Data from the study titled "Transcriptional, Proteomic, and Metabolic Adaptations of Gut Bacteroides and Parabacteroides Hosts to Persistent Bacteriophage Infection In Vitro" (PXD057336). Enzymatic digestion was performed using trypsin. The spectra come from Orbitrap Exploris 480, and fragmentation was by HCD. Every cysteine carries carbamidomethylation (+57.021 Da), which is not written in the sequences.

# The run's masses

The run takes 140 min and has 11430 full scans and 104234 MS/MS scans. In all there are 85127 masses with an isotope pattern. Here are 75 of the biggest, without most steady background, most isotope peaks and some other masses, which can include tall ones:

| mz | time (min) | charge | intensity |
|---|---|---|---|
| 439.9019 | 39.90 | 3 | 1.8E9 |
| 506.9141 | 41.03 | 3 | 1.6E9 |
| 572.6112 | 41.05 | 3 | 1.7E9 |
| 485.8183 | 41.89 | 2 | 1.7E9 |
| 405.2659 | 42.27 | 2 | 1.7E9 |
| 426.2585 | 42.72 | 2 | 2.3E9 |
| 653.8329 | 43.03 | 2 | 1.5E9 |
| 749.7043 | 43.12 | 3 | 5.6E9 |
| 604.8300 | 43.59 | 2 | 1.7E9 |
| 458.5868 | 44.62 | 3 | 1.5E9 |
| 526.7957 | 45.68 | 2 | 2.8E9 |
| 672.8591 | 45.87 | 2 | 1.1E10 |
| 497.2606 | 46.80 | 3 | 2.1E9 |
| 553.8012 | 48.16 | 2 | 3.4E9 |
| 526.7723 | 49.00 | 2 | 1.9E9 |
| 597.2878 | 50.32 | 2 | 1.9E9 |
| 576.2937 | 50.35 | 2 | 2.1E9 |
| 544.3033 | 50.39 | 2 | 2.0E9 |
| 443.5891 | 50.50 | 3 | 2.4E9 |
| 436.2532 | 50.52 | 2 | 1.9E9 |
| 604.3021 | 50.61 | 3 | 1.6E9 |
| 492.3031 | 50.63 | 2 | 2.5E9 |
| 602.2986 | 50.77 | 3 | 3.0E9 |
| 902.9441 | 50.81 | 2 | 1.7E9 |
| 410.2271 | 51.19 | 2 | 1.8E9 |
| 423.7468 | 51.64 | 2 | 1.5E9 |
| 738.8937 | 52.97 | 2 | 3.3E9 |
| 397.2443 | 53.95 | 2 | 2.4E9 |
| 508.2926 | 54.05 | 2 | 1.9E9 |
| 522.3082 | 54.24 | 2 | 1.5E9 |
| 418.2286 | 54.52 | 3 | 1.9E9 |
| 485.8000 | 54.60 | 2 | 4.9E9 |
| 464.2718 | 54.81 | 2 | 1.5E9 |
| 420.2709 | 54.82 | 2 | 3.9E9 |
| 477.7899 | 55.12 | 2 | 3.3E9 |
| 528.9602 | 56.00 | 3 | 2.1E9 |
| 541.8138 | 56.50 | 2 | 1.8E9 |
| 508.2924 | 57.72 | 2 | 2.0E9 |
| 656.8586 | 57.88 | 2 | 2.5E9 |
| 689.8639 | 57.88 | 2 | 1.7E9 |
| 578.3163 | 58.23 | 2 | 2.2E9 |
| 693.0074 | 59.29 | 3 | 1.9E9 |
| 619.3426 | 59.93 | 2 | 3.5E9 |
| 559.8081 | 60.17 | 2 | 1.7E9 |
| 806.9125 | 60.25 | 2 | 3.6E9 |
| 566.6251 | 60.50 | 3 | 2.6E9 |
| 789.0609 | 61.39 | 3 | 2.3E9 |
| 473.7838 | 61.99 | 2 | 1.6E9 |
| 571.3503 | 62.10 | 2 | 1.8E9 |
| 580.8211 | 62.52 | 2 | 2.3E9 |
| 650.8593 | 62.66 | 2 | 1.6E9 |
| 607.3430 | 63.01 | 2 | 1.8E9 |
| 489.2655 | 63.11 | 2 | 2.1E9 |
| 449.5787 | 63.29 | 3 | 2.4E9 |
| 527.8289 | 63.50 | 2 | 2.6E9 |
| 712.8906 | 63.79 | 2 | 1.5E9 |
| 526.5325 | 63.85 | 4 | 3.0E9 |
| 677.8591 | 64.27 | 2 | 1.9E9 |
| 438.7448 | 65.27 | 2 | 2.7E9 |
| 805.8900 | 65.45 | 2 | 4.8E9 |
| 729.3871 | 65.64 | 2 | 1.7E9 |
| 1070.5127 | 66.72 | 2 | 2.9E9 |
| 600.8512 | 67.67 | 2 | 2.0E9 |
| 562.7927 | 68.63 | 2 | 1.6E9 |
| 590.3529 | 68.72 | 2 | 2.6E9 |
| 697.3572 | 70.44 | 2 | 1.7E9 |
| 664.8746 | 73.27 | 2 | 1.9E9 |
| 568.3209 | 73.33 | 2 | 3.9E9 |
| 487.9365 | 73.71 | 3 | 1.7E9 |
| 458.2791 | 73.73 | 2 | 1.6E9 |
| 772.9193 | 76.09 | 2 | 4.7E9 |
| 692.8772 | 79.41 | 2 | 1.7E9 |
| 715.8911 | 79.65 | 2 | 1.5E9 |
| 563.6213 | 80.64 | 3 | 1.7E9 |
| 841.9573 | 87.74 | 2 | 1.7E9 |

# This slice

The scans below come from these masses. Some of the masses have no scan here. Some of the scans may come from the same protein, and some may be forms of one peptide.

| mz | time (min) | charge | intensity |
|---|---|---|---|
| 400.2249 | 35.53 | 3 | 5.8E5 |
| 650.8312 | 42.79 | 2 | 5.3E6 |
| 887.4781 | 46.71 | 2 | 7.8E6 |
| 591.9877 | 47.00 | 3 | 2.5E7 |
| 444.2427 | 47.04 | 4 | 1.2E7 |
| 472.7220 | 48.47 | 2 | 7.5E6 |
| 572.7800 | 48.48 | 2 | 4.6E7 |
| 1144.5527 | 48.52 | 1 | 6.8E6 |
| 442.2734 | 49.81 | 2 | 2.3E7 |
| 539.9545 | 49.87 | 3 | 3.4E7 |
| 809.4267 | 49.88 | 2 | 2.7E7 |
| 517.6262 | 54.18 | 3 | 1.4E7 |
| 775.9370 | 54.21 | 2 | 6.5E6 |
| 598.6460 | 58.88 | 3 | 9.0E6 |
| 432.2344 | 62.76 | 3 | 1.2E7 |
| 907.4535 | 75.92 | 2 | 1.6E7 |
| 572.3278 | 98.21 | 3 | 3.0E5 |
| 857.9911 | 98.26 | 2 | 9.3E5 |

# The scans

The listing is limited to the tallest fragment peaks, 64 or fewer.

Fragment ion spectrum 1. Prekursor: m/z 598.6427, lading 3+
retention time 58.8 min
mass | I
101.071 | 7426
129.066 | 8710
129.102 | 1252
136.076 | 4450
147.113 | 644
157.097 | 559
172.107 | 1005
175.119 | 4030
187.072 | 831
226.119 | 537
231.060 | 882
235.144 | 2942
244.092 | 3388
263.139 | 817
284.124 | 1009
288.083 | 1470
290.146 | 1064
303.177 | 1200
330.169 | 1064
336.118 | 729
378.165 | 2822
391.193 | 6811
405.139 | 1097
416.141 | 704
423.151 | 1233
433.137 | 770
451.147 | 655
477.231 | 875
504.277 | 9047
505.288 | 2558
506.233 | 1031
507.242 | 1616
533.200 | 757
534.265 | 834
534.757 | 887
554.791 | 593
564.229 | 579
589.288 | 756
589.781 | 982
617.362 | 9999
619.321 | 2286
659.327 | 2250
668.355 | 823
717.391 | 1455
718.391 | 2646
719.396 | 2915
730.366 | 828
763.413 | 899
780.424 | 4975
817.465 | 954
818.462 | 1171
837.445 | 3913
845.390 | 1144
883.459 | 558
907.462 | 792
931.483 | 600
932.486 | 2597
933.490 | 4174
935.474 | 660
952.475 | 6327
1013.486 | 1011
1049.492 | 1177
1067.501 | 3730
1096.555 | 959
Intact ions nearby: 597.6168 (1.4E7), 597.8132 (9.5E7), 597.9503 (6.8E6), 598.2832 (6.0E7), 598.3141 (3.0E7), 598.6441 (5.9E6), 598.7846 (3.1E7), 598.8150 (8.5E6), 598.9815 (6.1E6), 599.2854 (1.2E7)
Peak annotations: 175.119 = y1; 303.177 = y2; 659.327 = y5; 330.169 = y5++; 730.366 = y6; 845.390 = y7; 1013.486 = y9; 507.242 = y9++; 668.355 = b6; 554.791 = y10-H2O++; 101.071 = Imm-Q
What it could be:
#1 IDKPDVLPADAPQMQR (prob. 90%)
Likely co-fragmented peptide: VYDVVISDGAR (2+, m/z 597.31): 263.139 = b2; 378.165 = b3; 477.231 = b4; 717.391 = y7; 931.483 = y9

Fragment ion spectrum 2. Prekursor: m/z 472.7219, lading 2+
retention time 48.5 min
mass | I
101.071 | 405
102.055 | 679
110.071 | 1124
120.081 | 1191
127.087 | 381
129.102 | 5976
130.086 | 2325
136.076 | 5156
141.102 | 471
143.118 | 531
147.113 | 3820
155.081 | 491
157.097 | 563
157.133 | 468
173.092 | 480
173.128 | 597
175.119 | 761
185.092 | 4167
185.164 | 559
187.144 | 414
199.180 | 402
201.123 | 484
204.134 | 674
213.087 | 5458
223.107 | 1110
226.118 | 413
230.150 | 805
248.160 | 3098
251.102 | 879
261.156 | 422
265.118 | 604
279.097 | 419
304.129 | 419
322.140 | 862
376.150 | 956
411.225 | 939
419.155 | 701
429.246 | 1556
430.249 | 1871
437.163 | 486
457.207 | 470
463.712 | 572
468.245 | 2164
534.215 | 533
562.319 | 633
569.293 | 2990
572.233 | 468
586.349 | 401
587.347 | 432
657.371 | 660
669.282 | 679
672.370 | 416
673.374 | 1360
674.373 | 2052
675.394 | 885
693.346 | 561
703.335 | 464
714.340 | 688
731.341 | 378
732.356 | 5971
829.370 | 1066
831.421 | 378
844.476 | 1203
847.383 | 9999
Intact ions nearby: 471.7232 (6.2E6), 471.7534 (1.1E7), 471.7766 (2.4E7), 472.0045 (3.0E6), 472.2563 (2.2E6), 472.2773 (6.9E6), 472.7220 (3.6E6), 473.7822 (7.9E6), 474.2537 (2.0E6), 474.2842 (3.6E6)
Peak annotations: 147.113 = y1; 248.160 = y2; 411.225 = y3; 468.245 = y4; 569.293 = y5; 732.356 = y6; 847.383 = y7; 213.087 = b2; 376.150 = b3; 534.215 = b5; 129.102 = y1-H2O; 130.086 = y1-NH3; 230.150 = y2-H2O; 714.340 = y6-H2O; 829.370 = y7-H2O; 185.092 = a2; 463.712 = prec-H2O++; 251.102 = int. DY-CO; 265.118 = int. YT; 279.097 = int. DY; 304.129 = int. YTG-H2O; 322.140 = int. YTG; 437.163 = int. DYTG; 136.076 = Imm-Y
What it could be:
#1 PDYTGYTK (prob. 99%)

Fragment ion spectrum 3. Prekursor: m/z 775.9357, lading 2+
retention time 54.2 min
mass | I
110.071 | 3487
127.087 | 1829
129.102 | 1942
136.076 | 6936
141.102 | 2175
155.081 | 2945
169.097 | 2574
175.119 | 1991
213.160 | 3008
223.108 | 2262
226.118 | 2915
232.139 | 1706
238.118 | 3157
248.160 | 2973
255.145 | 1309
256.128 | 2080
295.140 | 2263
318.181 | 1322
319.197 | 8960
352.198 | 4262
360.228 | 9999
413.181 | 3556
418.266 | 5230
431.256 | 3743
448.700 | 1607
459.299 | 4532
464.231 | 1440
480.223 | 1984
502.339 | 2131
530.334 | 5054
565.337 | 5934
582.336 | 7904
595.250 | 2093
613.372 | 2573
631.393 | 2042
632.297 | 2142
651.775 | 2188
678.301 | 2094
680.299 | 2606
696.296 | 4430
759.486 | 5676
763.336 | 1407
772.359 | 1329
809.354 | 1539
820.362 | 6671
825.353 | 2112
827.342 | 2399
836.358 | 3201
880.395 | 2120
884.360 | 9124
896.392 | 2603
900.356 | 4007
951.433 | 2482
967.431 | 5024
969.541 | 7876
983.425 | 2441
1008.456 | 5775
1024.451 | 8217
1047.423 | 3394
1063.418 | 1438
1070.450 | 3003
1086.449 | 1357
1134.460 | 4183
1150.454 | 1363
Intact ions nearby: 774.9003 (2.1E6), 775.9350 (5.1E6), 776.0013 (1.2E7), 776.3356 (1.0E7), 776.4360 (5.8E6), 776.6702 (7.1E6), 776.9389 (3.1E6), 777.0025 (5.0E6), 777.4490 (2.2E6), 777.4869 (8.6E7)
Peak annotations: 175.119 = y1; 582.336 = y5; 969.541 = b8; 255.145 = y2-NH3
What it could be:
#1 IREILTQDVPNPR (prob. 60%)
Likely co-fragmented peptide: TLHPDNM(ox)AAGPASYGMTDTM(ox)GR (3+, m/z 776.00): 232.139 = y2; 352.198 = b3; 480.223 = y4; 595.250 = y5; 696.296 = y6; 825.353 = b7; 827.342 = y7; 884.360 = y8; 896.392 = b8; 967.431 = b9; 1024.451 = b10; 1047.423 = y9; 1134.460 = y10

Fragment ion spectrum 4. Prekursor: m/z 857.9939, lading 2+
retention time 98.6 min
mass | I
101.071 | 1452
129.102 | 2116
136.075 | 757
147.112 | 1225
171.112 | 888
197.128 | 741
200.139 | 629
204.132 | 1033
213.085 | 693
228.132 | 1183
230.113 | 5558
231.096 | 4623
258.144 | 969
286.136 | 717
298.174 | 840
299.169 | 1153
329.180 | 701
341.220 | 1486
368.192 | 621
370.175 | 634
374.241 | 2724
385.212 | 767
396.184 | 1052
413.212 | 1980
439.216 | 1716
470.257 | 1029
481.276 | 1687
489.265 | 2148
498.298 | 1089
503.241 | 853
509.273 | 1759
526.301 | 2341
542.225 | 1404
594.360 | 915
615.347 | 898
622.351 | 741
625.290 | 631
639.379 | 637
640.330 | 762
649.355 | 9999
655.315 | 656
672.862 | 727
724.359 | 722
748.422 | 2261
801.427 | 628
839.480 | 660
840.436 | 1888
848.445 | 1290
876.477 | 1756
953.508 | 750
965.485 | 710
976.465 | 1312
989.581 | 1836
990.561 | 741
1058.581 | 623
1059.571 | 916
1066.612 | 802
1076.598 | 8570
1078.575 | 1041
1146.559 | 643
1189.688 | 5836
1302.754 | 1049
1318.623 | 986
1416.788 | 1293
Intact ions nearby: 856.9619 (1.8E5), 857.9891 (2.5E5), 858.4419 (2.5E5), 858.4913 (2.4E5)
Peak annotations: 147.112 = y1; 439.216 = y3; 649.355 = y5; 748.422 = y6; 876.477 = y7; 989.581 = y8; 1076.598 = y9; 1189.688 = y10; 1302.754 = y11; 1416.788 = y12; 171.112 = b2; 299.169 = b3; 413.212 = b4; 526.301 = b5; 639.379 = b6; 839.480 = b8; 1066.612 = b10; 129.102 = y1-H2O; 258.144 = y2-H2O; 1058.581 = y9-H2O; 1059.571 = y9-NH3; 396.184 = b4-NH3; 509.273 = b5-NH3; 622.351 = b6-NH3; 498.298 = a5; 197.128 = int. VP; 200.139 = int. NL-CO; 228.132 = int. NL; 329.180 = int. SLQ; 101.071 = Imm-Q; 136.075 = Imm-Y
What it could be:
#1 LGQNLLSLQVPLYEK (prob. 99%)

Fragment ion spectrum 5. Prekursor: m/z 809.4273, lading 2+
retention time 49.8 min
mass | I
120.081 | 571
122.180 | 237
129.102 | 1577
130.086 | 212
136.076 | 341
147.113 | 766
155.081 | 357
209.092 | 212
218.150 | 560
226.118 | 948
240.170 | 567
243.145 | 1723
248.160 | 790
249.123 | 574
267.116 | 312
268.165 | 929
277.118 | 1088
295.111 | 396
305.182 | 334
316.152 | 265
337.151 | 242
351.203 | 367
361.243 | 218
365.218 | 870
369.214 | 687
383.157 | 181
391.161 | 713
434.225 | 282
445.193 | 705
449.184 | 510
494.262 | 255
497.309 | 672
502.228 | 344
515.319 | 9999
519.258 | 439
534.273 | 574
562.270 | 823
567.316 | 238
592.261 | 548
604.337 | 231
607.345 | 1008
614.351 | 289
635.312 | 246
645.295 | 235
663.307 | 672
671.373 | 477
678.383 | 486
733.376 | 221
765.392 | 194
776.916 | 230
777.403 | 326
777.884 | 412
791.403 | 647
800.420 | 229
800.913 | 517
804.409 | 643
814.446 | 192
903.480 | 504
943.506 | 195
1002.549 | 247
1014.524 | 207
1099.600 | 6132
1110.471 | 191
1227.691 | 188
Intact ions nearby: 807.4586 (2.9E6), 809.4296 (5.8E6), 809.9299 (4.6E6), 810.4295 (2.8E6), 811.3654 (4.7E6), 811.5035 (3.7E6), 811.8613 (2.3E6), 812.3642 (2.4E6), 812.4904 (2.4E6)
Peak annotations: 147.113 = y1; 218.150 = y2; 305.182 = y3; 434.225 = y4; 733.376 = y7; 804.409 = y8; 903.480 = y9; 1002.549 = y10; 1099.600 = y11; 1227.691 = y12; 614.351 = y12++; 671.373 = y13++; 277.118 = b2; 391.161 = b3; 519.258 = b4; 814.446 = b7; 1014.524 = b9; 129.102 = y1-H2O; 130.086 = y1-NH3; 502.228 = b4-NH3; 249.123 = a2; 800.420 = prec-H2O++; 800.913 = prec-NH3++; 316.152 = int. VES; 567.316 = int. PVVAEA; 120.081 = Imm-F
What it could be:
#1 FENKPVVAEAVESAK (prob. 99%)

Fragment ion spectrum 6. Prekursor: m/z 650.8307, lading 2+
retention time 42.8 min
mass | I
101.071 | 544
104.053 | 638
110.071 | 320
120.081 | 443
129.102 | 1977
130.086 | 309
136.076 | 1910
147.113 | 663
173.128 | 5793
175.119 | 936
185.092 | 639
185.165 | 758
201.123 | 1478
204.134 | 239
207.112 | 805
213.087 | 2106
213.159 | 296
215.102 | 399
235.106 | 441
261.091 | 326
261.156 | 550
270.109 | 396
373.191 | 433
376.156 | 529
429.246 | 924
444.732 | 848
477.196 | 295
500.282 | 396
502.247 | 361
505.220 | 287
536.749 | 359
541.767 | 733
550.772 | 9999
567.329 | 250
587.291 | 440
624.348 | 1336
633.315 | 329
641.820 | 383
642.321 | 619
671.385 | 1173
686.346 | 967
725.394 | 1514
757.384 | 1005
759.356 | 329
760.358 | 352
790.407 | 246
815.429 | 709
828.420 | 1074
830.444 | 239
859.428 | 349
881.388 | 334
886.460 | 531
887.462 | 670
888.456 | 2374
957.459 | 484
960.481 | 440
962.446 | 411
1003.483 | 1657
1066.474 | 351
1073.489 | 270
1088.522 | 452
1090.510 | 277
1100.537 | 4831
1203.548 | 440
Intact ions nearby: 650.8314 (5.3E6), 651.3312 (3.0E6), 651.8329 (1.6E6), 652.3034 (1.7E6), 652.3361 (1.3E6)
Peak annotations: 175.119 = y1; 567.329 = y4; 624.348 = y5; 725.394 = y6; 888.456 = y7; 444.732 = y7++; 1003.483 = y8; 502.247 = y8++; 1100.537 = y9; 550.772 = y9++; 201.123 = b2; 541.767 = y9-H2O++; 173.128 = a2; 641.820 = prec-H2O++; 642.321 = prec-NH3++; 185.092 = int. PD-CO; 213.087 = int. PD; 477.196 = int. PDYT; 136.076 = Imm-Y
What it could be:
#1 TVPDYTGYTKR (prob. 99%)
Likely co-fragmented peptide: VDMEAAGEAPANK (2+, m/z 651.80): 147.113 = y1; 215.102 = b2; 261.156 = y2; 429.246 = y4; 500.282 = y5; 686.346 = y7; 757.384 = y8; 828.420 = y9; 957.459 = y10

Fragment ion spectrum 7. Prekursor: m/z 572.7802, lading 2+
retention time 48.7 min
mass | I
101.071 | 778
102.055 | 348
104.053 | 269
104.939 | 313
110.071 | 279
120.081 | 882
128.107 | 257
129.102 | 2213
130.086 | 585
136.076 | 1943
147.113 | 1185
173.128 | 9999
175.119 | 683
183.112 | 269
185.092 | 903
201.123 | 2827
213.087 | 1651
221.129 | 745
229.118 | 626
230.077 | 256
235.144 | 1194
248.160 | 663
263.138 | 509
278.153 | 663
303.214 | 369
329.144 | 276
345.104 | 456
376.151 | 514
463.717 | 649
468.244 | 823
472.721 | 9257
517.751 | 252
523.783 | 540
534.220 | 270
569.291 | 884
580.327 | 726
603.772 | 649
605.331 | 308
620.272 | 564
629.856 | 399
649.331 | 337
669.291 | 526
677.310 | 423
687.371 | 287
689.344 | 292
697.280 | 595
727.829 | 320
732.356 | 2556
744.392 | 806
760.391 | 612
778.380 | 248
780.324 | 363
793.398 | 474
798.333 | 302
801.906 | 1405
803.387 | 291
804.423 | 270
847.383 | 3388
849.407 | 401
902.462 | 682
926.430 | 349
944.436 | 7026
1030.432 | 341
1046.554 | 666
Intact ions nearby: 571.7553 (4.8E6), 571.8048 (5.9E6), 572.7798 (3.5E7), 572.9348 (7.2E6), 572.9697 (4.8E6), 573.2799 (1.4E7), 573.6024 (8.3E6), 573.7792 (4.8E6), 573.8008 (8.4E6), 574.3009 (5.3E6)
Against scan 6, the neutral mass is about 156.10 Da lighter. Shared peaks include scan 6's b2. Shifted by that mass: that scan's y5 to 468.244 (y4 here), y6 to 569.291 (y5 here), y7 to 732.356 (y6 here), y8 to 847.383 (y7 here), y9 to 944.436 (y8 here).
Peak annotations: 147.113 = y1; 248.160 = y2; 468.244 = y4; 569.291 = y5; 732.356 = y6; 847.383 = y7; 944.436 = y8; 472.721 = y8++; 201.123 = b2; 677.310 = b6; 129.102 = y1-H2O; 130.086 = y1-NH3; 926.430 = y8-H2O; 463.717 = y8-H2O++; 183.112 = b2-H2O; 173.128 = a2; 185.092 = int. PD-CO; 213.087 = int. PD; 376.151 = int. PDY; 534.220 = int. PDYTG; 697.280 = int. PDYTGY; 136.076 = Imm-Y
What it could be:
#1 TVPDYTGYTK (prob. 99%)

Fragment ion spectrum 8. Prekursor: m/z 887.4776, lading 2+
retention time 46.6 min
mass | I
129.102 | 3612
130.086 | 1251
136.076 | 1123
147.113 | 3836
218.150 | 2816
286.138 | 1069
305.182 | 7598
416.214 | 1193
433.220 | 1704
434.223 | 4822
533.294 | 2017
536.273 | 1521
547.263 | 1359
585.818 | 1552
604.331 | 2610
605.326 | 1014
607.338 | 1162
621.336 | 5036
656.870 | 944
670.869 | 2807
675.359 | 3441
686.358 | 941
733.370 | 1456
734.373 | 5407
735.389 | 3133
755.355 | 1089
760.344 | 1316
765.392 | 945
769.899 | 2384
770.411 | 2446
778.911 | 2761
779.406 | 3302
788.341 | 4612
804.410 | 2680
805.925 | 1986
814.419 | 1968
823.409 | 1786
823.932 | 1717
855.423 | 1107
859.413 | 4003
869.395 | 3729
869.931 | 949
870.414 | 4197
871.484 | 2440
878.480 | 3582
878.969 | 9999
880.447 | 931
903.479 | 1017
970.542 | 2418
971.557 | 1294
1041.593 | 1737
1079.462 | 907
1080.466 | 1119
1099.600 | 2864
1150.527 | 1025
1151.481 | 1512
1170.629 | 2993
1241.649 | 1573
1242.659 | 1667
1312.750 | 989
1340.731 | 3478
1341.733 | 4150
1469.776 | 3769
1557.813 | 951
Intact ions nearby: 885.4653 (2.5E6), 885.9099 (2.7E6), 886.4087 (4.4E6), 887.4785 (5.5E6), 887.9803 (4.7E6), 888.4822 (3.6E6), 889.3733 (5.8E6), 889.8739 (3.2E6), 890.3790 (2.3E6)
Compared with scan 5, this peptide measures about 156.10 Da heavier. The peaks in common include that scan's y1, y2, y3, y4, y7, y8, y9 and y11. Moved by the same mass: scan 5's b2 to 433.220 (b3 here), b3 to 547.263 (b4 here), b4 to 675.359 (b5 here), b7 to 970.542 (b8 here), b9 to 1170.629 (b10 here).
Peak annotations: 147.113 = y1; 218.150 = y2; 305.182 = y3; 434.223 = y4; 533.294 = y5; 604.331 = y6; 733.370 = y7; 804.410 = y8; 903.479 = y9; 1099.600 = y11; 1341.733 = y13; 433.220 = b3; 547.263 = b4; 675.359 = b5; 871.484 = b7; 970.542 = b8; 1041.593 = b9; 1170.629 = b10; 585.818 = b10++; 621.336 = b11++; 1340.731 = b12; 670.869 = b12++; 1469.776 = b13; 735.389 = b13++; 778.911 = b14++; 814.419 = b15++; 129.102 = y1-H2O; 130.086 = y1-NH3; 416.214 = y4-H2O; 769.899 = b14-H2O++; 878.480 = prec-H2O++; 878.969 = prec-NH3++; 779.406 = b14++ 13C
What it could be:
#1 RFENKPVVAEAVESAK (prob. 99%)

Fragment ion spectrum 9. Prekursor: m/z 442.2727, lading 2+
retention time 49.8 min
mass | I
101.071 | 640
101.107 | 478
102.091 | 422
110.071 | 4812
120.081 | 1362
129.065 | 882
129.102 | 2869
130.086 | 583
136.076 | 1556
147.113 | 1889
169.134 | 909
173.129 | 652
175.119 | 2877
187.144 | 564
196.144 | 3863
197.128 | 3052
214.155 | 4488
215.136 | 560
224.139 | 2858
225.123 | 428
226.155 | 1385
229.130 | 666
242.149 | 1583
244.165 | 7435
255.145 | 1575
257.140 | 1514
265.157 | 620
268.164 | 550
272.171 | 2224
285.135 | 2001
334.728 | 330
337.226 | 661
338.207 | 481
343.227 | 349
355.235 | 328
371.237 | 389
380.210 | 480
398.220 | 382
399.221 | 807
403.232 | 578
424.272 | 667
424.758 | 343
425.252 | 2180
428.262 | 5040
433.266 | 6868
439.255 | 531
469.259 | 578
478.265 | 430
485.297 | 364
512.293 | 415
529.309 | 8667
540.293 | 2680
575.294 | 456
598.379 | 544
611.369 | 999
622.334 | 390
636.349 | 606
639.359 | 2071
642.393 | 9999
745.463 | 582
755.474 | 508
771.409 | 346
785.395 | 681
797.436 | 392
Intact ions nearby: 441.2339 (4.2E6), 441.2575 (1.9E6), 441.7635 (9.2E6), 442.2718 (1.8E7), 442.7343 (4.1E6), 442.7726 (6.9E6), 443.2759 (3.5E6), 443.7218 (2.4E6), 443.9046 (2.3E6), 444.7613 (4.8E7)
Peak annotations: 175.119 = y1; 272.171 = y2; 371.237 = y3; 428.262 = y4; 529.309 = y5; 265.157 = y5++; 642.393 = y6; 755.474 = y7; 242.149 = b2; 355.235 = b3; 255.145 = y2-NH3; 224.139 = b2-H2O; 225.123 = b2-NH3; 337.226 = b3-H2O; 338.207 = b3-NH3; 439.255 = b4-NH3; 101.071 = a1; 214.155 = a2; 433.266 = prec-H2O++; 169.134 = int. VP-CO; 197.128 = int. VP
What it could be:
#1 QIITGVPR (prob. 99%)
Likely co-fragmented peptide: HFLAAVPK (2+, m/z 441.76): 147.113 = y1; 244.165 = y2; 285.135 = b2; 398.220 = b3; 469.259 = b4; 540.293 = b5; 639.359 = b6; 745.463 = y7

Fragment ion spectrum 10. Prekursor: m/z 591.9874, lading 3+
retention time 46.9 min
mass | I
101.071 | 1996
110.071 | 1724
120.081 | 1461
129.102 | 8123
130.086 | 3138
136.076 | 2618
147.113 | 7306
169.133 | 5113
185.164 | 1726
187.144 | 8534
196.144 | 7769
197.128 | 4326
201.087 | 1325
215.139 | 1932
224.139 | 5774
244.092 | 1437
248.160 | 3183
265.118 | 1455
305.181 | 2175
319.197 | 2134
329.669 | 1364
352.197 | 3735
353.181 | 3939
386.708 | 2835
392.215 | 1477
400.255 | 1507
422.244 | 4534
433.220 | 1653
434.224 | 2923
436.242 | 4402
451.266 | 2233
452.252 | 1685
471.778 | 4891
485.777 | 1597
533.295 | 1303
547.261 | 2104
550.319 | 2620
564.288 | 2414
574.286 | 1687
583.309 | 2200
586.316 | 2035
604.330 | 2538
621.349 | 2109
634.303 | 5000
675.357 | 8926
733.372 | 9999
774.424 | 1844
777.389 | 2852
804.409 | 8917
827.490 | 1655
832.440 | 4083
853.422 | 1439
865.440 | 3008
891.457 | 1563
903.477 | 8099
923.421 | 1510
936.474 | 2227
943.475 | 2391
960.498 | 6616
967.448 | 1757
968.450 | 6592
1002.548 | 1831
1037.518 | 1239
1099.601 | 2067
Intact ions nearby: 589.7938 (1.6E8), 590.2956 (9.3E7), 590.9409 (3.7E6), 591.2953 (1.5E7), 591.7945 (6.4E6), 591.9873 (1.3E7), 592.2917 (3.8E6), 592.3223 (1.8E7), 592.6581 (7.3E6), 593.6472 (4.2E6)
Same neutral mass as scan 8, at another charge and at about the same time. The peaks in common include scan 8's y3, y4, y5, y6, y7, y8, y9 and y11.
Peak annotations: 147.113 = y1; 305.181 = y3; 434.224 = y4; 533.295 = y5; 604.330 = y6; 733.372 = y7; 804.409 = y8; 903.477 = y9; 1002.548 = y10; 1099.601 = y11; 433.220 = b3; 547.261 = b4; 675.357 = b5; 386.708 = b6++; 436.242 = b7++; 485.777 = b8++; 129.102 = y1-H2O; 130.086 = y1-NH3; 329.669 = b5-NH3++; 586.316 = prec-NH3+++; 120.081 = Imm-F
What it could be:
#1 RFENKPVVAEAVESAK (prob. 99%)

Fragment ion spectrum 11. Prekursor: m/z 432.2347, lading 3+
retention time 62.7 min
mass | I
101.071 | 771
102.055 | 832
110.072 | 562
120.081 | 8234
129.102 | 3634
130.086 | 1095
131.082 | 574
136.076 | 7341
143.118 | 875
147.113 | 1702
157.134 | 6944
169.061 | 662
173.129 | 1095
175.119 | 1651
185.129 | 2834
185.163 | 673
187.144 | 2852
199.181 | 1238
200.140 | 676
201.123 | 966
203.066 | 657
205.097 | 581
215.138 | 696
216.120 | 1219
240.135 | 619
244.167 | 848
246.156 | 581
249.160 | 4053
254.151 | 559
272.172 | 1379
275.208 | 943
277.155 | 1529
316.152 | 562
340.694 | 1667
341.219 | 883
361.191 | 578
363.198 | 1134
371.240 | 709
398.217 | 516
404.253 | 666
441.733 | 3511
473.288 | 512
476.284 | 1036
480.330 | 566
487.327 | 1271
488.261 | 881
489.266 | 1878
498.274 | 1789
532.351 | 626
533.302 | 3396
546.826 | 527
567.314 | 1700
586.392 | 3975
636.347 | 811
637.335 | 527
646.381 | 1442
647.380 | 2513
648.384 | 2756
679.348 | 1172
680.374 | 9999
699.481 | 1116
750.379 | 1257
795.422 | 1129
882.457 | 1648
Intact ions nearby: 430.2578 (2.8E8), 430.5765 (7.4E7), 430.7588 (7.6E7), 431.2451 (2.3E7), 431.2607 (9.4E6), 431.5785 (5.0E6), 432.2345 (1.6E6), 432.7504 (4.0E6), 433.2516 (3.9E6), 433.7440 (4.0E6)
Peak annotations: 147.113 = y1; 275.208 = y2; 404.253 = y3; 567.314 = y4; 795.422 = y6; 398.217 = y6++; 882.457 = y7; 441.733 = y7++; 498.274 = y8++; 129.102 = y1-H2O; 130.086 = y1-NH3; 489.266 = y8-H2O++; 169.061 = b2-H2O; 102.055 = a1; 316.152 = int. LSD; 136.076 = Imm-Y
What it could be:
#1 EGLLSDLYEKK (prob. 99%)

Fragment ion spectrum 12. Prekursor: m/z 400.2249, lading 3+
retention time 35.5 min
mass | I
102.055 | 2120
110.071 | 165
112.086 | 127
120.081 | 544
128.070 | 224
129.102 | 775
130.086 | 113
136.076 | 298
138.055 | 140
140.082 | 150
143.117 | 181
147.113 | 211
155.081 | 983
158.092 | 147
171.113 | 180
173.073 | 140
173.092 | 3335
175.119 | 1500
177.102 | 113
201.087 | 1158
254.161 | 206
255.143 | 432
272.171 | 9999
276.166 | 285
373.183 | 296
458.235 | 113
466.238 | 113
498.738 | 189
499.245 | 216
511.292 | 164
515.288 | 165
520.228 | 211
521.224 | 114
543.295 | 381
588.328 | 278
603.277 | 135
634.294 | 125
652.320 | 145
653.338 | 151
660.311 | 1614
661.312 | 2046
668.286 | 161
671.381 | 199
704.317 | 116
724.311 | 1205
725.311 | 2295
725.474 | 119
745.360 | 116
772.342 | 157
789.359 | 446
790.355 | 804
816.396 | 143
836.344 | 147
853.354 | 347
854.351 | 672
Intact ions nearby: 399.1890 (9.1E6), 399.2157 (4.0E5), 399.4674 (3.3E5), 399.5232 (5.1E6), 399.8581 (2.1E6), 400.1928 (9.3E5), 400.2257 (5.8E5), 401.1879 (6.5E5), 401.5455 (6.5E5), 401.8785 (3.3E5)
Peak annotations: 147.113 = y1; 745.360 = y6; 373.183 = y6++; 816.396 = y7; 458.235 = y8++; 543.295 = y10++; 171.113 = b2; 129.102 = y1-H2O; 130.086 = y1-NH3; 511.292 = y10-CH4SO++; 143.117 = a2; 110.071 = Imm-H
What it could be:
#1 IGLVAHDAM(ox)KK (prob. 90%)

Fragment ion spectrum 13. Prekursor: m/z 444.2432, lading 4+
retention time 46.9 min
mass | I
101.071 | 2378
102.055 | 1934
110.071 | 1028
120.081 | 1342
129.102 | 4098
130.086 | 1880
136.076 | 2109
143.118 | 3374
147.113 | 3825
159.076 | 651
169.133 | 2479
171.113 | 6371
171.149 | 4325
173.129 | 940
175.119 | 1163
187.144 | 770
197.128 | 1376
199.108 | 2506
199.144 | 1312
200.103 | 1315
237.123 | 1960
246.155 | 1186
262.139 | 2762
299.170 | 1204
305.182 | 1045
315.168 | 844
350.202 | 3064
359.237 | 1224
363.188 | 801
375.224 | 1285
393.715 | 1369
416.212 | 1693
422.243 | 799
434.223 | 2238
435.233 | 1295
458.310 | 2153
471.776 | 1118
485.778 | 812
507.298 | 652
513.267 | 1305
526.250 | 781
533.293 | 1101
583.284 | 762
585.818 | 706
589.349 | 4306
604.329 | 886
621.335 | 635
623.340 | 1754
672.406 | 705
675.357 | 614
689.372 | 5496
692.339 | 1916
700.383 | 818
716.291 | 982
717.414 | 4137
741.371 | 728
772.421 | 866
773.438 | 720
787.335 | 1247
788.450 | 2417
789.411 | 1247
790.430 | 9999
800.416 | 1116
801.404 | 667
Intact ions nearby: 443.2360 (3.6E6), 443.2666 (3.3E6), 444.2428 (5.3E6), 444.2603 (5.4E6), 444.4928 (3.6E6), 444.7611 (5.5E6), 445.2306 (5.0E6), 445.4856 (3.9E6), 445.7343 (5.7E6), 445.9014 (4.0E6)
The same neutral mass as scan 8, in a different charge state and at about the same time. Shared peaks include scan 8's b5, b10++, b11++, y1, y3, y4, y5 and y6.
Peak annotations: 147.113 = y1; 305.182 = y3; 434.223 = y4; 533.293 = y5; 604.329 = y6; 675.357 = b5; 485.778 = b8++; 585.818 = b10++; 621.335 = b11++; 129.102 = y1-H2O; 130.086 = y1-NH3; 416.212 = y4-H2O; 800.416 = y15-H2O++; 102.055 = Imm-E; 120.081 = Imm-F
What it could be:
#1 RFENKPVVAEAVESAK (prob. 99%)

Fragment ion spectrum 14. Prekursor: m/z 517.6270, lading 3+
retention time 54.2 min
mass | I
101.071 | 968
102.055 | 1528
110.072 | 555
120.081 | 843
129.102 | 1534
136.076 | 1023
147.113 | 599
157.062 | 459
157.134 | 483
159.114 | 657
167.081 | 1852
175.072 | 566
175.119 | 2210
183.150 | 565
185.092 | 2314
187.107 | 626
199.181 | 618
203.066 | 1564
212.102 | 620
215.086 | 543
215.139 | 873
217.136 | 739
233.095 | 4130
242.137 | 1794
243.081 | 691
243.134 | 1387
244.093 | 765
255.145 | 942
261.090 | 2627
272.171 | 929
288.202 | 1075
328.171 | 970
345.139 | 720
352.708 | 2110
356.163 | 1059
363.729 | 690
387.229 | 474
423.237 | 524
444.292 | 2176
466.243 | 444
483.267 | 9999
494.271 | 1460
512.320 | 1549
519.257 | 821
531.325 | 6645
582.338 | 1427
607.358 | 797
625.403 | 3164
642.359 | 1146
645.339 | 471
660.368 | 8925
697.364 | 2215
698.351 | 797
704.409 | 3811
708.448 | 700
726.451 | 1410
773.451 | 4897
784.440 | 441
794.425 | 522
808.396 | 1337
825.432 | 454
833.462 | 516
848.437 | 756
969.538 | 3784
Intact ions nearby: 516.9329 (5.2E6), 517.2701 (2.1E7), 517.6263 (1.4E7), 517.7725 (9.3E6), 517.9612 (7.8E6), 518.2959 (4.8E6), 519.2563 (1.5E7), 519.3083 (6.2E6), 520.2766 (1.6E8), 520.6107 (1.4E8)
Peak annotations: 175.119 = y1; 272.171 = y2; 483.267 = y4; 242.137 = y4++; 582.338 = y5; 697.364 = y6; 512.320 = b4; 625.403 = b5; 726.451 = b6; 363.729 = b6++; 969.538 = b8; 255.145 = y2-NH3; 466.243 = y4-NH3; 808.396 = y7-NH3; 708.448 = b6-H2O; 345.139 = int. TQD; 101.071 = Imm-Q; 102.055 = Imm-E
What it could be:
#1 IREILTQDVPNPR (prob. 99%)
Likely co-fragmented peptide: EMIESGVIR (2+, m/z 517.27): 261.090 = b2; 288.202 = y2; 444.292 = y4; 531.325 = y5; 660.368 = y6; 773.451 = y7

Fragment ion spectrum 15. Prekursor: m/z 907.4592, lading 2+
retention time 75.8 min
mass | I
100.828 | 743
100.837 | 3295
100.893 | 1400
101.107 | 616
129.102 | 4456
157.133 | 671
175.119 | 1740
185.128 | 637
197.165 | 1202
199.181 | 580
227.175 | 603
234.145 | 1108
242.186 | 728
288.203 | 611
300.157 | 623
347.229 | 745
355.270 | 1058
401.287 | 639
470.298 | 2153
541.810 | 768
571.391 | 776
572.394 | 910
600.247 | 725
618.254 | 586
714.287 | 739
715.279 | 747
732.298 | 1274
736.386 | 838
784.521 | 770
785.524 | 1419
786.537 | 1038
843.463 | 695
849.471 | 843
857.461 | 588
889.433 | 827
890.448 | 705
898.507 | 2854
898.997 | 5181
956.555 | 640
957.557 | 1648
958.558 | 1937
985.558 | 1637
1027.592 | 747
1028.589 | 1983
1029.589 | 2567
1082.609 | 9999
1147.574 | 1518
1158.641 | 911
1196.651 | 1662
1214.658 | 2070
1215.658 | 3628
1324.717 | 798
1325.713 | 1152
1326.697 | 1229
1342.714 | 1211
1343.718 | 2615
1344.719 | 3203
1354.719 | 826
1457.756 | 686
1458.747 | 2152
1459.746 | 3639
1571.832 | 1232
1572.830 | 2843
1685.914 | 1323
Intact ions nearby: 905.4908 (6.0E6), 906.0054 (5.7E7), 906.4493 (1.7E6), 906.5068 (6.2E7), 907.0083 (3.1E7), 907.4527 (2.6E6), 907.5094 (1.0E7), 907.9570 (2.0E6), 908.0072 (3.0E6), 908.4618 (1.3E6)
Peak annotations: 234.145 = y2; 347.229 = y3; 985.558 = y9; 1082.609 = y10; 541.810 = y10++; 1196.651 = y11; 1354.719 = y13; 185.128 = b2; 300.157 = b3; 618.254 = b6; 732.298 = b7; 129.102 = y1-H2O; 600.247 = b6-H2O; 714.287 = b7-H2O; 715.279 = b7-NH3; 157.133 = a2; 101.107 = Imm-K
What it could be:
#1 ALDCGTNPPAVEEIISK (prob. 90%)
Likely co-fragmented peptide: KLLDQGEAGDNVGLLLR (2+, m/z 906.00): 175.119 = y1; 242.186 = b2; 288.203 = y2; 355.270 = b3; 401.287 = y3; 470.298 = b4; 571.391 = y5; 956.555 = y9; 1027.592 = y10

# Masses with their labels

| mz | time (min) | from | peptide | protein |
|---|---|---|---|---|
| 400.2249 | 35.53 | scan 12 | IGLVAHDAM(ox)KK | mgsA |
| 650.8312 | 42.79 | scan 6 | TVPDYTGYTKR | mgsA |
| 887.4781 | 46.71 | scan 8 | RFENKPVVAEAVESAK | mgsA |
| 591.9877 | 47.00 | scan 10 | RFENKPVVAEAVESAK | mgsA |
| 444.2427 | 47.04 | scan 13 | RFENKPVVAEAVESAK | mgsA |
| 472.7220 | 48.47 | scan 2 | PDYTGYTK | mgsA |
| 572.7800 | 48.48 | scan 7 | TVPDYTGYTK | mgsA |
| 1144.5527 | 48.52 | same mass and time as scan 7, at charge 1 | TVPDYTGYTK | mgsA |
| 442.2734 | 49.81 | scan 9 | QIITGVPR | fkp |
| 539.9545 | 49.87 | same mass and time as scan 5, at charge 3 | FENKPVVAEAVESAK | mgsA |
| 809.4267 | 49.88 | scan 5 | FENKPVVAEAVESAK | mgsA |
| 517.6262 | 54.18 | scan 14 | IREILTQDVPNPR | fkp |
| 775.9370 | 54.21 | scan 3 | IREILTQDVPNPR (uncertain) | fkp, if the peptide is right |
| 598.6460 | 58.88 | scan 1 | IDKPDVLPADAPQMQR | a variant or close relative of fkp |
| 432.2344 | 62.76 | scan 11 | EGLLSDLYEKK | fkp |
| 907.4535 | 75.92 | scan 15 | ALDCGTNPPAVEEIISK | fkp |
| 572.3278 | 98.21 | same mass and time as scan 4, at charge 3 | LGQNLLSLQVPLYEK | fkp |
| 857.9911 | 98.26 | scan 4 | LGQNLLSLQVPLYEK | fkp |

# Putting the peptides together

- Scans 1, 4, 9, 11, 14 and 15: 6 peptides of Bifunctional fucokinase/L-fucose-1-P-guanylyltransferase (fkp, A0A412XU13, Bacteroides intestinalis) or of its close relatives. Scan 3 may belong here too.
- Scans 2, 5, 6, 7, 8, 10, 12 and 13: 6 peptides of Methylglyoxal synthase (mgsA, A0A414LG59, Bacteroides intestinalis). These scans cover residues 8-18 and 141-166 of its 173 residues.